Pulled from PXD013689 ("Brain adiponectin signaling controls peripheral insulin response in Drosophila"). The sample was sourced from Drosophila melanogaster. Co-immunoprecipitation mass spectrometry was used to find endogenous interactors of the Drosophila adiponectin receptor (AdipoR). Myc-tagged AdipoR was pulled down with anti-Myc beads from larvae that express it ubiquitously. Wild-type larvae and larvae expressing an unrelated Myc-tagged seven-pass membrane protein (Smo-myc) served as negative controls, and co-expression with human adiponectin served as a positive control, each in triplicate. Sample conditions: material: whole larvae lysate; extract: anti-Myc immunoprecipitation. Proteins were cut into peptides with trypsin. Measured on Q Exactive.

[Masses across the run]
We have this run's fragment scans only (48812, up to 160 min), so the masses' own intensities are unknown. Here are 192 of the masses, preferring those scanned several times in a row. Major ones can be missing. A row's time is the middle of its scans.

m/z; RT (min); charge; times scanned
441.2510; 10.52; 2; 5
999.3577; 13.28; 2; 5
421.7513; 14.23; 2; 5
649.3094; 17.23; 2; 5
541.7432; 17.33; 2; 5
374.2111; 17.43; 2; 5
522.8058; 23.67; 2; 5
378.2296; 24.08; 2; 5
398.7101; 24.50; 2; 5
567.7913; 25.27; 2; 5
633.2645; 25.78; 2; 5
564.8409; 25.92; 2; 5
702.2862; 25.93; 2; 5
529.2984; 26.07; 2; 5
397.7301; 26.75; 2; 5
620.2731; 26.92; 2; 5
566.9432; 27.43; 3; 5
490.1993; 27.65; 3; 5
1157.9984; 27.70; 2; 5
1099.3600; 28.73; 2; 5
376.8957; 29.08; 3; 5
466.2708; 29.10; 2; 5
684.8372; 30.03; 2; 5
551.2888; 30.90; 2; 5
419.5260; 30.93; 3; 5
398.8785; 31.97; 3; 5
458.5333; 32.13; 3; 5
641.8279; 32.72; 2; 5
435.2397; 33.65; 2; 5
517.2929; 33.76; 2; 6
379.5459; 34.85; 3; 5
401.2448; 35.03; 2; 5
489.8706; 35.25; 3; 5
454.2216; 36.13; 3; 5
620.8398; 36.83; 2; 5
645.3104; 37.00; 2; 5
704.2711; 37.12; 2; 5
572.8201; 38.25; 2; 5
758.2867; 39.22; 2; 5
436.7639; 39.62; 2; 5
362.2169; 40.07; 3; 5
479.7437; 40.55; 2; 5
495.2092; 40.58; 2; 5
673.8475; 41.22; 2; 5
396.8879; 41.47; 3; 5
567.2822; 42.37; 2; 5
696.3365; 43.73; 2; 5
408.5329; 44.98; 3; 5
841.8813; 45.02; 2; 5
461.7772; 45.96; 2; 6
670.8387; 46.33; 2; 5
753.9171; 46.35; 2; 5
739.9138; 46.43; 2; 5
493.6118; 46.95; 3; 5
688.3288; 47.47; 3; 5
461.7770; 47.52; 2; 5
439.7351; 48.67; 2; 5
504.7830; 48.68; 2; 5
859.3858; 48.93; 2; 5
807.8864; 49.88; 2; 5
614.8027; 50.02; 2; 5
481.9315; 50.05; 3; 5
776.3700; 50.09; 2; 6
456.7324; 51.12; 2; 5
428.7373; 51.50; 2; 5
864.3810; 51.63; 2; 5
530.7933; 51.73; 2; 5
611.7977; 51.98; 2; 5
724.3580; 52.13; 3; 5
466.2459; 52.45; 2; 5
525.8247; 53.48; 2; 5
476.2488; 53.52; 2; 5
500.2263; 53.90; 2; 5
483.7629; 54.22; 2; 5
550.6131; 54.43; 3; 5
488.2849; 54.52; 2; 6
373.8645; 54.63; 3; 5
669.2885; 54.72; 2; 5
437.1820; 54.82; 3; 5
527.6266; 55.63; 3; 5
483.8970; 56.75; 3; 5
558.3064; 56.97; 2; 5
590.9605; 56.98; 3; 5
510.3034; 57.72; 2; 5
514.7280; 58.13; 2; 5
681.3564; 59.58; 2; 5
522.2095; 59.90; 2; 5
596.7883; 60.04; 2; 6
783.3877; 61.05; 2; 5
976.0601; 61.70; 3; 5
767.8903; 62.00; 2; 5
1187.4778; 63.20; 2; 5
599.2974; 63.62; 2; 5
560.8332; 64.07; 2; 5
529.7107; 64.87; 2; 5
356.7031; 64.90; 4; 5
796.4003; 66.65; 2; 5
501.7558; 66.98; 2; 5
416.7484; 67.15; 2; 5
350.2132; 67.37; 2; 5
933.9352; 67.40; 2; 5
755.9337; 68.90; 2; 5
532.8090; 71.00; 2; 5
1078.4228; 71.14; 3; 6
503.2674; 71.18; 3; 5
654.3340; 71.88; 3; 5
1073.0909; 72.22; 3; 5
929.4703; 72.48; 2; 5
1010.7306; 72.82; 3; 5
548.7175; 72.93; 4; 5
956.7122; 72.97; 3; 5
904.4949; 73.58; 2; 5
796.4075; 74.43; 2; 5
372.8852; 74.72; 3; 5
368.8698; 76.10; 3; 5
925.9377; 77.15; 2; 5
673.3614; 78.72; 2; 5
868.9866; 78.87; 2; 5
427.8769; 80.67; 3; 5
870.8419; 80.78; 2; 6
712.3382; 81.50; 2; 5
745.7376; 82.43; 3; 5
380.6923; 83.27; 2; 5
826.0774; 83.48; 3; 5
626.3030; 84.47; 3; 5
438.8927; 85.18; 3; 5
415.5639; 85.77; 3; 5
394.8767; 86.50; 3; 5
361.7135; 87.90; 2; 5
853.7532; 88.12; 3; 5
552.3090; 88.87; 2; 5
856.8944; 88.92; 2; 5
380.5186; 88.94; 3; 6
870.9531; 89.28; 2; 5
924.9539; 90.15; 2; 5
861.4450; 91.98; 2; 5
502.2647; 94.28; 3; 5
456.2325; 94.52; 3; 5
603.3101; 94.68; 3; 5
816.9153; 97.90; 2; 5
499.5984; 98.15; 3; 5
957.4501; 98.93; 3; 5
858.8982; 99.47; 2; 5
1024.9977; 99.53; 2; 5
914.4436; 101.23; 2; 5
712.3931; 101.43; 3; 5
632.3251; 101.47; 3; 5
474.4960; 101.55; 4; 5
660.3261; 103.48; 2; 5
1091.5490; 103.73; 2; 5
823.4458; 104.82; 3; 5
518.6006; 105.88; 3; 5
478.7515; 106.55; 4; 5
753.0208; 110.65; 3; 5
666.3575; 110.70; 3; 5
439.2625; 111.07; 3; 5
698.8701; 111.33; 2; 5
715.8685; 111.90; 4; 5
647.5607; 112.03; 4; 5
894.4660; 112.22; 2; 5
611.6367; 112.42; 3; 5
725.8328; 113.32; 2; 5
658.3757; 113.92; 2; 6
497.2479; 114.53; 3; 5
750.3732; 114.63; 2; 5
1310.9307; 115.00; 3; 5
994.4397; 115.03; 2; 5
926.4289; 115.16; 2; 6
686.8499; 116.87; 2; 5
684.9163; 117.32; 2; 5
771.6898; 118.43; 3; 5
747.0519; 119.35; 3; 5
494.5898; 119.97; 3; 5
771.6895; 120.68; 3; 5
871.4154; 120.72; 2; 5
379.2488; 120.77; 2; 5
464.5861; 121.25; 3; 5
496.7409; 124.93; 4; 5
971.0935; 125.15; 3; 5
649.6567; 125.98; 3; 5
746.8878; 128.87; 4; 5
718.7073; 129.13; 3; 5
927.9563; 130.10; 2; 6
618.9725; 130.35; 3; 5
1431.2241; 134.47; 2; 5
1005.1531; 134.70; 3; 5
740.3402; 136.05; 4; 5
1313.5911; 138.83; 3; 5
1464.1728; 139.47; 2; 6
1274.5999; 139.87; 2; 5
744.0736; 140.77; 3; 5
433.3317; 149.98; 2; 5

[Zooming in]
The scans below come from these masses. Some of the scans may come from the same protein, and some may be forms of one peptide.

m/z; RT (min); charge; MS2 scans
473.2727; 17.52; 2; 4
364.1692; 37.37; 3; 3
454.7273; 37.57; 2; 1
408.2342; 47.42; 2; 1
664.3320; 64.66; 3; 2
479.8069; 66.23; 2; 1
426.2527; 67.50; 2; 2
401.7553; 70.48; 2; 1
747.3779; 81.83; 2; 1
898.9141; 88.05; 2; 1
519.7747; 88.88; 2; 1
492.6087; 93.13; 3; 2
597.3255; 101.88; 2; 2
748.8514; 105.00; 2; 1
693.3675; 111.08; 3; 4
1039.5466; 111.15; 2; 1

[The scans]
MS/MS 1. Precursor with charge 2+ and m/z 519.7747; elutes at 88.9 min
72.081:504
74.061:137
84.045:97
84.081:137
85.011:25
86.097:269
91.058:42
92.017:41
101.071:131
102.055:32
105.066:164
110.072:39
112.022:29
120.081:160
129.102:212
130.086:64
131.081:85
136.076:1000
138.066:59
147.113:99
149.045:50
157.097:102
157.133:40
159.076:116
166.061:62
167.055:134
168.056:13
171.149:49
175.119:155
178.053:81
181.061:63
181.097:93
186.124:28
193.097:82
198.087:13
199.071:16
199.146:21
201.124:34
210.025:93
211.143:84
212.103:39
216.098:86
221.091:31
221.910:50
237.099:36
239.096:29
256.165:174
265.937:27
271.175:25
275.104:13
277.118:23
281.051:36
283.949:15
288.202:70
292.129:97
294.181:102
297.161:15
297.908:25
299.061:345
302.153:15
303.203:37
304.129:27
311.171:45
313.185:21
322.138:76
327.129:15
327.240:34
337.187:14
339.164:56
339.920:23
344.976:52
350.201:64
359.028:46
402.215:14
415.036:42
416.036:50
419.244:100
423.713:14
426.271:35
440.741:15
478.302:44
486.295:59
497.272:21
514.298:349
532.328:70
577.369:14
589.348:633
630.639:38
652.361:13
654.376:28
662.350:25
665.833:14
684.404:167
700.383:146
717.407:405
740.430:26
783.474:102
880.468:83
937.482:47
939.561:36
Annotation: 175.12 (y1) | 288.20 (y2) | 419.24 (y3) | 532.33 (y4) | 589.35 (y5) | 717.41 (y6) | 880.47 (y7) | 440.74 (y7++) | 937.48 (y8) | 159.08 (b2) | 322.14 (b3) | 271.18 (y2-NH3) | 402.22 (y3-NH3) | 700.38 (y6-NH3) | 304.13 (b3-H2O) | 74.06 (a1) | 131.08 (a2) | 302.15 (internal GLM) | 84.05 (Q-NH3 immonium) | 86.10 (L/I immonium) | 101.07 (Q immonium) | 136.08 (Y immonium)
Top hit: TGYQGLMIR - 0.99
Protein: Fatty acid synthase (FASN1, B7Z001)

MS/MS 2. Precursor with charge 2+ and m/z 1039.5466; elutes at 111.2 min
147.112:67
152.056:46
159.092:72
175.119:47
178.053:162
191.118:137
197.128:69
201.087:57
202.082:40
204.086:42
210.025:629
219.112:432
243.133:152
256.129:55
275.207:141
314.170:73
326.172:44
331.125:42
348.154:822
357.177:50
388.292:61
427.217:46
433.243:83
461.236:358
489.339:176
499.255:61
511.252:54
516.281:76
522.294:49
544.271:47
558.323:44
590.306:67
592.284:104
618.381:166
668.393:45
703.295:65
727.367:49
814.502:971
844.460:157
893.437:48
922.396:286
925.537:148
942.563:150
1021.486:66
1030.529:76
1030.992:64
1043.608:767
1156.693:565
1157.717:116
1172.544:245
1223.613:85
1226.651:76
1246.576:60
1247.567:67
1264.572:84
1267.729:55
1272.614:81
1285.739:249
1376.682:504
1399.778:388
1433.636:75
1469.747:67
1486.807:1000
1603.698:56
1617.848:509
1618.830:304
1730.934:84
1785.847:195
Annotation: 147.11 (y1) | 275.21 (y2) | 388.29 (y3) | 489.34 (y4) | 618.38 (y5) | 814.50 (y7) | 942.56 (y8) | 1043.61 (y9) | 1156.69 (y10) | 1285.74 (y11) | 1399.78 (y12) | 1486.81 (y13) | 1617.85 (y14) | 1730.93 (y15) | 219.11 (b2) | 348.15 (b3) | 461.24 (b4) | 592.28 (b5) | 922.40 (b8) | 1264.57 (b11) | 925.54 (y8-NH3) | 1267.73 (y11-H2O) | 1246.58 (b11-H2O) | 1247.57 (b11-NH3) | 191.12 (a2) | 433.24 (a4) | 1030.53 (precursor-H2O++) | 197.13 (internal PV) | 201.09 (internal AE) | 202.08 (internal SN) | 243.13 (internal EL) | 314.17 (internal AEL) | 326.17 (internal PVE) | 331.13 (internal SNE) | 357.18 (internal NEI) | 427.22 (internal PVET) | 668.39 (internal PVETIK)
Top hit: FAELMSNEITQPVETIKK - 0.99
Protein: Fatty acid synthase (FASN1, B7Z001)

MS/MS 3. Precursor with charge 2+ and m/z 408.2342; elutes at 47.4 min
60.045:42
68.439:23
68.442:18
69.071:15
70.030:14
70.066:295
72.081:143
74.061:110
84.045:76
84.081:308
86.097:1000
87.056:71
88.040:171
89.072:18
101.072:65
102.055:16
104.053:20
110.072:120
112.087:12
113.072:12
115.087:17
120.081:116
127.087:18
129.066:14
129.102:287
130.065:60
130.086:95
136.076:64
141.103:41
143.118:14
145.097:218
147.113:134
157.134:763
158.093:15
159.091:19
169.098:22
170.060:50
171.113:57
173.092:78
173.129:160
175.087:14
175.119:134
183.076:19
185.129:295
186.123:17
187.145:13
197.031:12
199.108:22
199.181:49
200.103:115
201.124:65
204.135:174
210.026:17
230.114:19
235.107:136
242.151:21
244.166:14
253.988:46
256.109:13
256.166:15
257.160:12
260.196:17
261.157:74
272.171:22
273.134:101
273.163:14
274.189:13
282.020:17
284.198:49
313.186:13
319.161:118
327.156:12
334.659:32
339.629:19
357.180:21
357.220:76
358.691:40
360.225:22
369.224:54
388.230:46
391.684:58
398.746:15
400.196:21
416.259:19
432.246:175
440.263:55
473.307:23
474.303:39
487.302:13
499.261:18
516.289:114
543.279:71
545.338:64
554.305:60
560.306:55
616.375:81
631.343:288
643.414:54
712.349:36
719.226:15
Annotation: 147.11 (y1) | 204.14 (y2) | 319.16 (y3) | 432.25 (y4) | 560.31 (y5) | 631.34 (y6) | 185.13 (b2) | 256.17 (b3) | 129.10 (y1-H2O) | 130.09 (y1-NH3) | 186.12 (y2-H2O) | 543.28 (y5-NH3) | 157.13 (a2) | 313.19 (internal LAQ) | 357.18 (internal QLD) | 84.05 (Q-NH3 immonium) | 84.08 (K-NH3 immonium) | 86.10 (L/I immonium) | 88.04 (D immonium) | 101.07 (Q immonium)
Top hit: ALAQLDGK - 0.99
Protein: DNA-binding protein modulo (mod, P13469)

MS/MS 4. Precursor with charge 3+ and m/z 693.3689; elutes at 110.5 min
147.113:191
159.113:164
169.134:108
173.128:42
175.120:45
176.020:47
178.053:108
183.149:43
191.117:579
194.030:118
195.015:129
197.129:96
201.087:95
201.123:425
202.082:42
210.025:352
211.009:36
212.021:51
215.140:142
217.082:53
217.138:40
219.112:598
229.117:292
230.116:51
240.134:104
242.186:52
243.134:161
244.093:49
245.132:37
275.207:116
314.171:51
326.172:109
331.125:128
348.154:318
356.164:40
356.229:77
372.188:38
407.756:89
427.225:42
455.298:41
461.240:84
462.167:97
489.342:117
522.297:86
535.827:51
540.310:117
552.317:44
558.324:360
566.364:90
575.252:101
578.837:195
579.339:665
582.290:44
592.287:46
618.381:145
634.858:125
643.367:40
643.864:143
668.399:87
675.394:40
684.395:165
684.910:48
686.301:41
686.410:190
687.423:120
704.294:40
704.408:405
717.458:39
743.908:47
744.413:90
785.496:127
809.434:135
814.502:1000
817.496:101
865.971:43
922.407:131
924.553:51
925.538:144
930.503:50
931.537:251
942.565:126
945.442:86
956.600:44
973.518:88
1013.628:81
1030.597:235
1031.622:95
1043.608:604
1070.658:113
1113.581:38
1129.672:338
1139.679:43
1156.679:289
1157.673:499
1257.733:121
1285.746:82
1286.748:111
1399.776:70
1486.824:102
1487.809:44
The same neutral mass as scan 2, in a different charge state. Shared peaks include that scan's y5, y7, y8, y9, y10, y11, y12 and y13.
Annotation: 147.11 (y1) | 275.21 (y2) | 489.34 (y4) | 618.38 (y5) | 717.46 (y6) | 814.50 (y7) | 407.76 (y7++) | 942.57 (y8) | 1043.61 (y9) | 1156.68 (y10) | 1285.75 (y11) | 643.37 (y11++) | 1399.78 (y12) | 1486.82 (y13) | 743.91 (y13++) | 809.43 (y14++) | 865.97 (y15++) | 930.50 (y16++) | 219.11 (b2) | 348.15 (b3) | 461.24 (b4) | 592.29 (b5) | 922.41 (b8) | 924.55 (y8-H2O) | 925.54 (y8-NH3) | 1139.68 (y10-NH3) | 634.86 (y11-NH3++) | 191.12 (a2) | 314.17 (internal AEL) | 326.17 (internal PVE) | 331.13 (internal SNE) | 462.17 (internal MSNE) | 668.40 (internal PVETIK) | 1286.75 (y11 isotope)
Top hit: FAELMSNEITQPVETIKK - 0.99
Protein: Fatty acid synthase (FASN1, B7Z001)

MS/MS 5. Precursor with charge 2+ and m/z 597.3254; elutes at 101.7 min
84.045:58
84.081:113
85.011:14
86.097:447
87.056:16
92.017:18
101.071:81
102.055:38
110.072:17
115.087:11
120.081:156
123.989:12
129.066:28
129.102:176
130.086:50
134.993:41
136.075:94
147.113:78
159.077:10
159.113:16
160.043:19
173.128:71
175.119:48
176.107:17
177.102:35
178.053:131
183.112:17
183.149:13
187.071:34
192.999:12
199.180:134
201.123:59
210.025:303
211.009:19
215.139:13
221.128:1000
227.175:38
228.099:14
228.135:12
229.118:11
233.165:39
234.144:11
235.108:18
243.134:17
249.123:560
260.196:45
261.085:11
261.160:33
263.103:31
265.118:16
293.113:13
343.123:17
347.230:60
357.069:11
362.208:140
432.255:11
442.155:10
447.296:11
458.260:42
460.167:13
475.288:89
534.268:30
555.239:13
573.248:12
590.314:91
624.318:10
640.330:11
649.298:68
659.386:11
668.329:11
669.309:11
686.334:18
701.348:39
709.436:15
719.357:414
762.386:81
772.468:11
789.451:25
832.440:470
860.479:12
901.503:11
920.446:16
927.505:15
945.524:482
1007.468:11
Annotation: 147.11 (y1) | 260.20 (y2) | 347.23 (y3) | 590.31 (y5) | 832.44 (y7) | 945.52 (y8) | 249.12 (b2) | 362.21 (b3) | 475.29 (b4) | 719.36 (b6) | 129.10 (y1-H2O) | 130.09 (y1-NH3) | 458.26 (y4-NH3) | 927.51 (y8-H2O) | 701.35 (b6-H2O) | 221.13 (a2) | 447.30 (a4) | 173.13 (internal SL-CO) | 183.11 (internal SL-H2O) | 199.18 (internal LI-CO) | 201.12 (internal SL) | 215.14 (internal IE-CO) | 227.18 (internal LI) | 233.17 (internal FL-CO) | 243.13 (internal IE) | 261.16 (internal FL) | 460.17 (internal EDQS) | 84.05 (E-H2O immonium) | 84.08 (K-NH3 immonium) | 86.10 (L/I immonium) | 101.07 (Q immonium) | 102.06 (E immonium) | 120.08 (F immonium)
Top hit: TFLIEDQSLK - 0.99
Protein: Fatty acid synthase (FASN1, B7Z001)

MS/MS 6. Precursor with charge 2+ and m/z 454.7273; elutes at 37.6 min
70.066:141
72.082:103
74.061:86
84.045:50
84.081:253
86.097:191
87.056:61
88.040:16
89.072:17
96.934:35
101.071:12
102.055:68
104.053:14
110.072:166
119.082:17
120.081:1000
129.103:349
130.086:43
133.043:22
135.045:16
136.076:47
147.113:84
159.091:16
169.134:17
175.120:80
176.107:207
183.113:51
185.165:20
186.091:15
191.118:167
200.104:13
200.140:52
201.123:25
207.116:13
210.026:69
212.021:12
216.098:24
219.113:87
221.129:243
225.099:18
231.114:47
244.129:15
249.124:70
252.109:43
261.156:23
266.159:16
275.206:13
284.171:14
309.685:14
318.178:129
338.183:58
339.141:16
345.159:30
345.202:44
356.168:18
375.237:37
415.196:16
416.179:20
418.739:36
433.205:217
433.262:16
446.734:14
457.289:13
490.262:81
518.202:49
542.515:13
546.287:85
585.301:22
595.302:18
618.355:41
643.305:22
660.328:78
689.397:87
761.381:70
Annotation: 147.11 (y1) | 261.16 (y2) | 318.18 (y3) | 433.21 (y4) | 546.29 (y5) | 660.33 (y6) | 761.38 (y7) | 249.12 (b2) | 129.10 (y1-H2O) | 130.09 (y1-NH3) | 244.13 (y2-NH3) | 415.20 (y4-H2O) | 416.18 (y4-NH3) | 643.31 (y6-NH3) | 231.11 (b2-H2O) | 345.16 (b3-H2O) | 221.13 (a2) | 216.10 (internal TN) | 74.06 (T immonium) | 84.08 (K-NH3 immonium) | 86.10 (L/I immonium) | 87.06 (N immonium) | 120.08 (F immonium)
Top hit: FTNLN[+0.9840]GNK - 0.99
Protein: DNA-binding protein modulo (mod, P13469)

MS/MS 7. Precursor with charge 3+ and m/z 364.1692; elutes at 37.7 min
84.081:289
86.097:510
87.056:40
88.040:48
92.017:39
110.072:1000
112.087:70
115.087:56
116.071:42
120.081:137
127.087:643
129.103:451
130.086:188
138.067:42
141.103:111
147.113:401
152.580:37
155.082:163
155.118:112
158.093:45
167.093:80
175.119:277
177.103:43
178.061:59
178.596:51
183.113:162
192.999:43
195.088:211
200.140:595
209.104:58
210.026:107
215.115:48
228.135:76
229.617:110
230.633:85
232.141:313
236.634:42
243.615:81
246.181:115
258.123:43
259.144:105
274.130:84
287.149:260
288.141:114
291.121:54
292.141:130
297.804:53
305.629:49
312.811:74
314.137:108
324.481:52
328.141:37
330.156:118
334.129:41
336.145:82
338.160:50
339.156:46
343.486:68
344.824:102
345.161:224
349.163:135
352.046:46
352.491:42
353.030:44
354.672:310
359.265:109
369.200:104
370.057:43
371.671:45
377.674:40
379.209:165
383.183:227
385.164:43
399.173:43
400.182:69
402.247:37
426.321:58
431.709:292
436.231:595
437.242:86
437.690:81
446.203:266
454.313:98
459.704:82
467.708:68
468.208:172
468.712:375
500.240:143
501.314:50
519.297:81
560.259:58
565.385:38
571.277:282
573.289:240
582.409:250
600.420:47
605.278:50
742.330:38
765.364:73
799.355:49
Annotation: nothing assigned
Top hit: no peptide assigned

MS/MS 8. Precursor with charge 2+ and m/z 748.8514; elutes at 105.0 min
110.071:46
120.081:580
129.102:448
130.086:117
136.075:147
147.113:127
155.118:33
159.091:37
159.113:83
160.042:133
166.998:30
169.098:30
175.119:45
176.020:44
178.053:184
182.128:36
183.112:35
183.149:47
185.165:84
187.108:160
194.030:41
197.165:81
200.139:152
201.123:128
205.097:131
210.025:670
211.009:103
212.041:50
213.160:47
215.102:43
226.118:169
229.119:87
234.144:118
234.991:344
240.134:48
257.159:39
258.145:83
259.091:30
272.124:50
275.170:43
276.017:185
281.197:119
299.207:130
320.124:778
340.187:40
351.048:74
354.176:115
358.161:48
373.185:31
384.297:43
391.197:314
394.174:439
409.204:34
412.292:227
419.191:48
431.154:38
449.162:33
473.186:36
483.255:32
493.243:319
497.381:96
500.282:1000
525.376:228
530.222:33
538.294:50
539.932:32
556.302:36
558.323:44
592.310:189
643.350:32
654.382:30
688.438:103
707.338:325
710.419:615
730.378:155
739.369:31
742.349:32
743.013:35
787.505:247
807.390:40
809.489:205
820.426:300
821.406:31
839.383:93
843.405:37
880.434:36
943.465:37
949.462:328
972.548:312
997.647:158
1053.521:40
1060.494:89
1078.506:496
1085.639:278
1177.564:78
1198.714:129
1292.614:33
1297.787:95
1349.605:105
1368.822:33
Annotation: 147.11 (y1) | 234.14 (y2) | 394.17 (y3) | 493.24 (y4) | 592.31 (y5) | 707.34 (y6) | 354.18 (y6++) | 820.43 (y7) | 949.46 (y8) | 1078.51 (y9) | 1177.56 (y10) | 1292.61 (y11) | 205.10 (b2) | 320.12 (b3) | 419.19 (b4) | 129.10 (y1-H2O) | 130.09 (y1-NH3) | 1060.49 (y9-H2O) | 530.22 (b5-H2O) | 391.20 (a4) | 272.12 (internal GDV) | 358.16 (internal VEE) | 473.19 (internal DVEE) | 120.08 (F immonium)
Top hit: FGDVEEIDVVC[+57.0215]SK - 0.99
Protein: DNA-binding protein modulo (mod, P13469)
Further peaks fit a co-eluting peptide: KAVIIYVPIPQQK, charge 2, m/z 748.96; its peaks: 200.14 (b2) | 275.17 (y2) | 299.21 (b3) | 412.29 (b4) | 500.28 (y4) | 525.38 (b5) | 688.44 (b6) | 710.42 (y6) | 787.51 (b7) | 809.49 (y7) | 972.55 (y8) | 997.65 (b9) | 1085.64 (y9) | 1198.71 (y10) | 1297.79 (y11) | 1368.82 (y12)

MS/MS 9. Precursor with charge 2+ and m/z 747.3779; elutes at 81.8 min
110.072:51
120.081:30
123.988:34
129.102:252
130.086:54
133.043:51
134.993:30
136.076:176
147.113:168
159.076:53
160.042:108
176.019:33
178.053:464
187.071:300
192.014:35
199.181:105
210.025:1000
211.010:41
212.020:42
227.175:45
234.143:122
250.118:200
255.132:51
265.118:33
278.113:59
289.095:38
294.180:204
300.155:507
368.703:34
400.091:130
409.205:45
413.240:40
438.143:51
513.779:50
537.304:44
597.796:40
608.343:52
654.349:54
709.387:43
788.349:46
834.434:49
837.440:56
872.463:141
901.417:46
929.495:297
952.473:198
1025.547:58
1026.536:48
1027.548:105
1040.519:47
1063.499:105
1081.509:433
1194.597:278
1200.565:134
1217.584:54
Annotation: 147.11 (y1) | 294.18 (y2) | 409.21 (y3) | 537.30 (y4) | 608.34 (y5) | 709.39 (y6) | 837.44 (y7) | 952.47 (y8) | 1081.51 (y9) | 1194.60 (y10) | 597.80 (y10++) | 654.35 (y11++) | 187.07 (b2) | 300.16 (b3) | 413.24 (b4) | 1200.57 (b11) | 129.10 (y1-H2O) | 130.09 (y1-NH3) | 1063.50 (y9-H2O) | 159.08 (a2) | 199.18 (internal LI-CO) | 227.18 (internal LI) | 120.08 (F immonium)
Top hit: DALIEDQTAKDFK - 0.99
Protein: Fatty acid synthase (FASN1, B7Z001)

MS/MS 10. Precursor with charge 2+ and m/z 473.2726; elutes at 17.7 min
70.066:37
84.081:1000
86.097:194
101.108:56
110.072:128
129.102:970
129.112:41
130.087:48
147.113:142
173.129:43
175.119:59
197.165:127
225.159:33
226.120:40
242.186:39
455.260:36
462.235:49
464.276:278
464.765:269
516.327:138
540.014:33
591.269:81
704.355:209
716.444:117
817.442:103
Annotation: 147.11 (y1) | 462.24 (y4) | 591.27 (y5) | 704.36 (y6) | 817.44 (y7) | 242.19 (b2) | 129.10 (y1-H2O) | 130.09 (y1-NH3) | 225.16 (b2-NH3) | 101.11 (a1) | 464.77 (precursor-NH3++) | 84.08 (K-NH3 immonium) | 86.10 (L/I immonium)
Top hit: KLLENSNK - 0.99
Protein: Fatty acid synthase (FASN1, B7Z001)

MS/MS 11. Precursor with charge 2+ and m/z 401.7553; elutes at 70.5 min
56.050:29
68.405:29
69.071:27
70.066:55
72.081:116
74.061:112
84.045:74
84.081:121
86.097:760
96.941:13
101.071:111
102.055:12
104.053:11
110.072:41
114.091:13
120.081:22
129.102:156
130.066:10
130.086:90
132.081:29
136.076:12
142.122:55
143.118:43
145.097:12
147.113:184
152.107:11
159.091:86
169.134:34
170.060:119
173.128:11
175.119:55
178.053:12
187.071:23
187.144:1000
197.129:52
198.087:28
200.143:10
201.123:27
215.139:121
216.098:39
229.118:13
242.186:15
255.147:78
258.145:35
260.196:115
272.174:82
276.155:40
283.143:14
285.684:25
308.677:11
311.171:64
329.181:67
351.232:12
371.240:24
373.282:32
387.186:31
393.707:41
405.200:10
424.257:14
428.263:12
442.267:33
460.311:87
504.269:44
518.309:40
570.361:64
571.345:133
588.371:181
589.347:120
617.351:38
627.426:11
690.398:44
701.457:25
Annotation: 147.11 (y1) | 260.20 (y2) | 373.28 (y3) | 460.31 (y4) | 588.37 (y5) | 701.46 (y6) | 351.23 (y6++) | 215.14 (b2) | 129.10 (y1-H2O) | 130.09 (y1-NH3) | 242.19 (y2-H2O) | 570.36 (y5-H2O) | 571.35 (y5-NH3) | 285.68 (y5-H2O++) | 197.13 (b2-H2O) | 74.06 (a1) | 187.14 (a2) | 173.13 (internal SI-CO) | 198.09 (internal QS-H2O) | 201.12 (internal SI) | 216.10 (internal QS) | 311.17 (internal IQS-H2O) | 329.18 (internal IQS) | 442.27 (internal IQSI) | 84.05 (Q-NH3 immonium) | 84.08 (K-NH3 immonium) | 86.10 (L/I immonium) | 101.07 (Q immonium)
Top hit: TIQSILK - 0.98
Protein: Fatty acid synthase (FASN1, B7Z001)
Further peaks fit a co-eluting peptide: ITAFVPR, charge 2, m/z 402.24; its peaks: 175.12 (y1) | 272.17 (y2) | 371.24 (y3) | 518.31 (y4) | 589.35 (y5) | 690.40 (y6)

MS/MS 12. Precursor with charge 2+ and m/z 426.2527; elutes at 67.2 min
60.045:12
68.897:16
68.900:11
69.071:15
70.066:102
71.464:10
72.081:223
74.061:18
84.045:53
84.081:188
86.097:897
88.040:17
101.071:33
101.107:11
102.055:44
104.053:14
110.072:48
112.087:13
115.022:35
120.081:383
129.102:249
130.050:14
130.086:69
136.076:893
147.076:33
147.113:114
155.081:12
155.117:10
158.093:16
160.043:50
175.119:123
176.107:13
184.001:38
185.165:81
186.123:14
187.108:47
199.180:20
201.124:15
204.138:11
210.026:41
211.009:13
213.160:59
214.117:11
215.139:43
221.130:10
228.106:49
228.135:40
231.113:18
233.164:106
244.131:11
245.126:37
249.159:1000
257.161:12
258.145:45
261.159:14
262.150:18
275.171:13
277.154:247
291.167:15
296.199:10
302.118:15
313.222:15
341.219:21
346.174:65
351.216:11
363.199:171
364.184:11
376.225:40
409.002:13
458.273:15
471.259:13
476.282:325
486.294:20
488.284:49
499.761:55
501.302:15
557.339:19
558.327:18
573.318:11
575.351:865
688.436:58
Annotation: 175.12 (y1) | 262.15 (y2) | 363.20 (y3) | 476.28 (y4) | 575.35 (y5) | 688.44 (y6) | 277.15 (b2) | 376.23 (b3) | 158.09 (y1-NH3) | 245.13 (y2-NH3) | 346.17 (y3-NH3) | 458.27 (y4-H2O) | 557.34 (y5-H2O) | 558.33 (y5-NH3) | 249.16 (a2) | 185.17 (internal IV-CO) | 213.16 (internal IV) | 215.14 (internal LT) | 60.05 (S immonium) | 72.08 (V immonium) | 74.06 (T immonium) | 86.10 (L/I immonium) | 112.09 (R-NH3 immonium) | 136.08 (Y immonium)
Top hit: YIVLTSR - 0.99
Protein: Fatty acid synthase (FASN1, B7Z001)

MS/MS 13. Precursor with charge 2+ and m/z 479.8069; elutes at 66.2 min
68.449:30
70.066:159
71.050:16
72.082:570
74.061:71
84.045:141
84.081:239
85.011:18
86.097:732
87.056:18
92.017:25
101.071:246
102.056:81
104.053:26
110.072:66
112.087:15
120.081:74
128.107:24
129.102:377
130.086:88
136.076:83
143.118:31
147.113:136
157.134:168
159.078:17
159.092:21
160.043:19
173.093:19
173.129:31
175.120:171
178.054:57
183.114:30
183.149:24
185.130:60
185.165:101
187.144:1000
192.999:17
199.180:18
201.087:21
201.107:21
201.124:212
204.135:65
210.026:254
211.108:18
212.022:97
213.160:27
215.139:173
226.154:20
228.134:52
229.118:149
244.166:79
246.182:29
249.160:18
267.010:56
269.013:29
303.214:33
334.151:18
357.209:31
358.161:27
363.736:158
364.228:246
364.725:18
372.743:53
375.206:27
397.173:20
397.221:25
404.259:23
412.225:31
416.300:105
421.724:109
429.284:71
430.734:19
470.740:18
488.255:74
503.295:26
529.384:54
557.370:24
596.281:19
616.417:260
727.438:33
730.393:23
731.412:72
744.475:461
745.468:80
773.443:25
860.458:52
Relative to scan 11, the neutral mass is about 156.10 Da heavier. The peaks in common include that scan's b2. Shifted by that mass: that scan's y1 to 303.21 (y2 here), y2 to 416.30 (y3 here), y3 to 529.38 (y4 here), y4 to 616.42 (y5 here), y5 to 744.48 (y6 here).
Annotation: 175.12 (y1) | 303.21 (y2) | 416.30 (y3) | 529.38 (y4) | 616.42 (y5) | 744.48 (y6) | 372.74 (y6++) | 429.28 (y7++) | 215.14 (b2) | 363.74 (y6-H2O++) | 364.23 (y6-NH3++) | 412.23 (b4-H2O) | 74.06 (a1) | 187.14 (a2) | 173.13 (internal SI-CO) | 183.11 (internal SI-H2O) | 201.12 (internal SI) | 84.05 (Q-NH3 immonium) | 84.08 (K-NH3 immonium) | 86.10 (L/I immonium) | 101.07 (Q immonium) | 112.09 (R-NH3 immonium)
Top hit: TIQSILKR - 0.99
Protein: Fatty acid synthase (FASN1, B7Z001)

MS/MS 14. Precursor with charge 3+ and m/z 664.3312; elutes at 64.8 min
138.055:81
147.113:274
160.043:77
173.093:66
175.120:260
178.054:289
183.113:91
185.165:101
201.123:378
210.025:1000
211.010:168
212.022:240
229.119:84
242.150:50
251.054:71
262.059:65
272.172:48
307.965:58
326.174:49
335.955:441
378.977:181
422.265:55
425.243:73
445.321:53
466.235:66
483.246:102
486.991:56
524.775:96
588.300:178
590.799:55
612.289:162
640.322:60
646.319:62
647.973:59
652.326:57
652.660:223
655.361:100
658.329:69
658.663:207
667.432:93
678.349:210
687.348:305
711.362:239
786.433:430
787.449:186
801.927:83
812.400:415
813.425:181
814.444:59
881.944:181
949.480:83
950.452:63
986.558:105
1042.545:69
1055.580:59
Annotation: 175.12 (y1) | 483.25 (y4) | 612.29 (y5) | 711.36 (y6) | 812.40 (y7) | 949.48 (y8) | 524.78 (y9++) | 687.35 (y12++) | 801.93 (y14++) | 881.94 (y15++) | 588.30 (y15+++) | 229.12 (b2) | 1042.55 (b9) | 466.24 (y8-H2O++) | 678.35 (y12-H2O++) | 201.12 (a2) | 658.33 (precursor-H2O+++) | 658.66 (precursor-NH3+++) | 326.17 (internal PVE) | 425.24 (internal PVEV)
Top hit: EVC[+57.0215]TKPVEVHTVEGNHR - 0.99
Protein: Fatty acid synthase (FASN1, B7Z001)

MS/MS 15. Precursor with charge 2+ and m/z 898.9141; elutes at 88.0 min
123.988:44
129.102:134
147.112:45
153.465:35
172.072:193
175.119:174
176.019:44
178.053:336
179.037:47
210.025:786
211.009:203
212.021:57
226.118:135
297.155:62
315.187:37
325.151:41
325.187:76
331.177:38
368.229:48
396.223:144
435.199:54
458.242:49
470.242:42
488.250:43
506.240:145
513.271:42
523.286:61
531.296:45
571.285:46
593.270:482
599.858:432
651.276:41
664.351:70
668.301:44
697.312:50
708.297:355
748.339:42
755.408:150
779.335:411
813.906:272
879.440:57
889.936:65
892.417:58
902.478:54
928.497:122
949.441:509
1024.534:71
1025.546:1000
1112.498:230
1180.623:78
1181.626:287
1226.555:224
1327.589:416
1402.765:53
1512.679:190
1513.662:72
Annotation: 175.12 (y1) | 435.20 (y3) | 506.24 (y4) | 593.27 (y5) | 708.30 (y6) | 779.34 (y7) | 892.42 (y8) | 949.44 (y9) | 1112.50 (y10) | 1226.56 (y11) | 1327.59 (y12) | 1512.68 (y14) | 172.07 (b2) | 470.24 (b5) | 571.29 (b6) | 748.34 (y14-NH3++) | 325.15 (b4-NH3) | 668.30 (b7-NH3)
Top hit: GNIGQTNYGLAN[+0.9840]SAMER - 0.99
Protein: Fatty acid synthase (FASN1, B7Z001)

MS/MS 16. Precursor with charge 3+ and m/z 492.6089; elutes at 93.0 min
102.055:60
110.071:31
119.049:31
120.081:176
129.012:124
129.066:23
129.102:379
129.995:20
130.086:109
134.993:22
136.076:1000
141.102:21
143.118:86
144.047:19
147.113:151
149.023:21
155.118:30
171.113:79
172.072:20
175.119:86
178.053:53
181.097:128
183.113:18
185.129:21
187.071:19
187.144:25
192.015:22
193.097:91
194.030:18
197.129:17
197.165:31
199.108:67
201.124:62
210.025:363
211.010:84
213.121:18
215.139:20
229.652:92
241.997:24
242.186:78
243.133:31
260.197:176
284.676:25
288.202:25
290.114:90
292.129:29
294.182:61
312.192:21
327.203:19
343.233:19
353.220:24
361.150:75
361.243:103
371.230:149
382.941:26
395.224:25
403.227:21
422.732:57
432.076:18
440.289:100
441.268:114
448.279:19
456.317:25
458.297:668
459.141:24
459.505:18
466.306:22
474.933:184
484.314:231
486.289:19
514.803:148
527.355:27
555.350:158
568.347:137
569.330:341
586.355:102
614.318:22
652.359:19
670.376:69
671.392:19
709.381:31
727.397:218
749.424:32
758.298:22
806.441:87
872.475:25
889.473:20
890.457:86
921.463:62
Annotation: 147.11 (y1) | 260.20 (y2) | 361.24 (y3) | 458.30 (y4) | 229.65 (y4++) | 586.36 (y5) | 749.42 (y6) | 806.44 (y7) | 921.46 (y8) | 242.19 (b2) | 371.23 (b3) | 484.31 (b4) | 555.35 (b5) | 670.38 (b6) | 727.40 (b7) | 890.46 (b8) | 129.10 (y1-H2O) | 130.09 (y1-NH3) | 440.29 (y4-H2O) | 441.27 (y4-NH3) | 568.35 (y5-H2O) | 569.33 (y5-NH3) | 284.68 (y5-H2O++) | 353.22 (b3-H2O) | 466.31 (b4-H2O) | 709.38 (b7-H2O) | 343.23 (a3) | 456.32 (a4) | 527.36 (a5) | 171.11 (internal PT-CO) | 181.10 (internal PT-H2O) | 185.13 (internal LA) | 187.07 (internal AD) | 187.14 (internal TL-CO) | 197.13 (internal TL-H2O) | 199.11 (internal PT) | 215.14 (internal TL) | 243.13 (internal LE) | 292.13 (internal YQ) | 294.18 (internal PTL-H2O) | 312.19 (internal PTL) | 102.06 (E immonium) | 136.08 (Y immonium)
Top hit: KLELADGYQPTLK - 0.99
Protein: Fatty acid synthase (FASN1, B7Z001)

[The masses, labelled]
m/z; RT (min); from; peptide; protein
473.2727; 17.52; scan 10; KLLENSNK; FASN1
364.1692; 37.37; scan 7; unknown; -
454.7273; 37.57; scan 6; FTNLN[+0.9840]GNK; mod
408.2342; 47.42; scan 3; ALAQLDGK; mod
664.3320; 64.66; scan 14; EVC[+57.0215]TKPVEVHTVEGNHR; FASN1
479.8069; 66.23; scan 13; TIQSILKR; FASN1
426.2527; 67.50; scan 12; YIVLTSR; FASN1
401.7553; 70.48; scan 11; TIQSILK; FASN1
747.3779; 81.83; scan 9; DALIEDQTAKDFK; FASN1
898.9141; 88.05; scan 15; GNIGQTNYGLAN[+0.9840]SAMER; FASN1
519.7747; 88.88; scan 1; TGYQGLMIR; FASN1
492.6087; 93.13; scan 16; KLELADGYQPTLK; FASN1
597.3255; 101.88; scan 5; TFLIEDQSLK; FASN1
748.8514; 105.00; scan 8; FGDVEEIDVVC[+57.0215]SK; mod
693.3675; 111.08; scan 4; FAELMSNEITQPVETIKK; FASN1
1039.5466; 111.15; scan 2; FAELMSNEITQPVETIKK; FASN1

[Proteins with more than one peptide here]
- Scans 1, 2, 4, 5, 9, 10, 11, 12, 13, 14, 15 and 16: 11 peptides of Fatty acid synthase (FASN1, B7Z001). These scans cover residues 1940-1946, 1951-1959, 1983-1990, 2006-2018, 2056-2072, 2441-2458, 2466-2478 and 2503-2537 of its 2540 residues.
- Scans 3, 6 and 8: 3 peptides of DNA-binding protein modulo (mod, P13469). These scans cover residues 207-214, 365-377 and 394-401 of its 542 residues.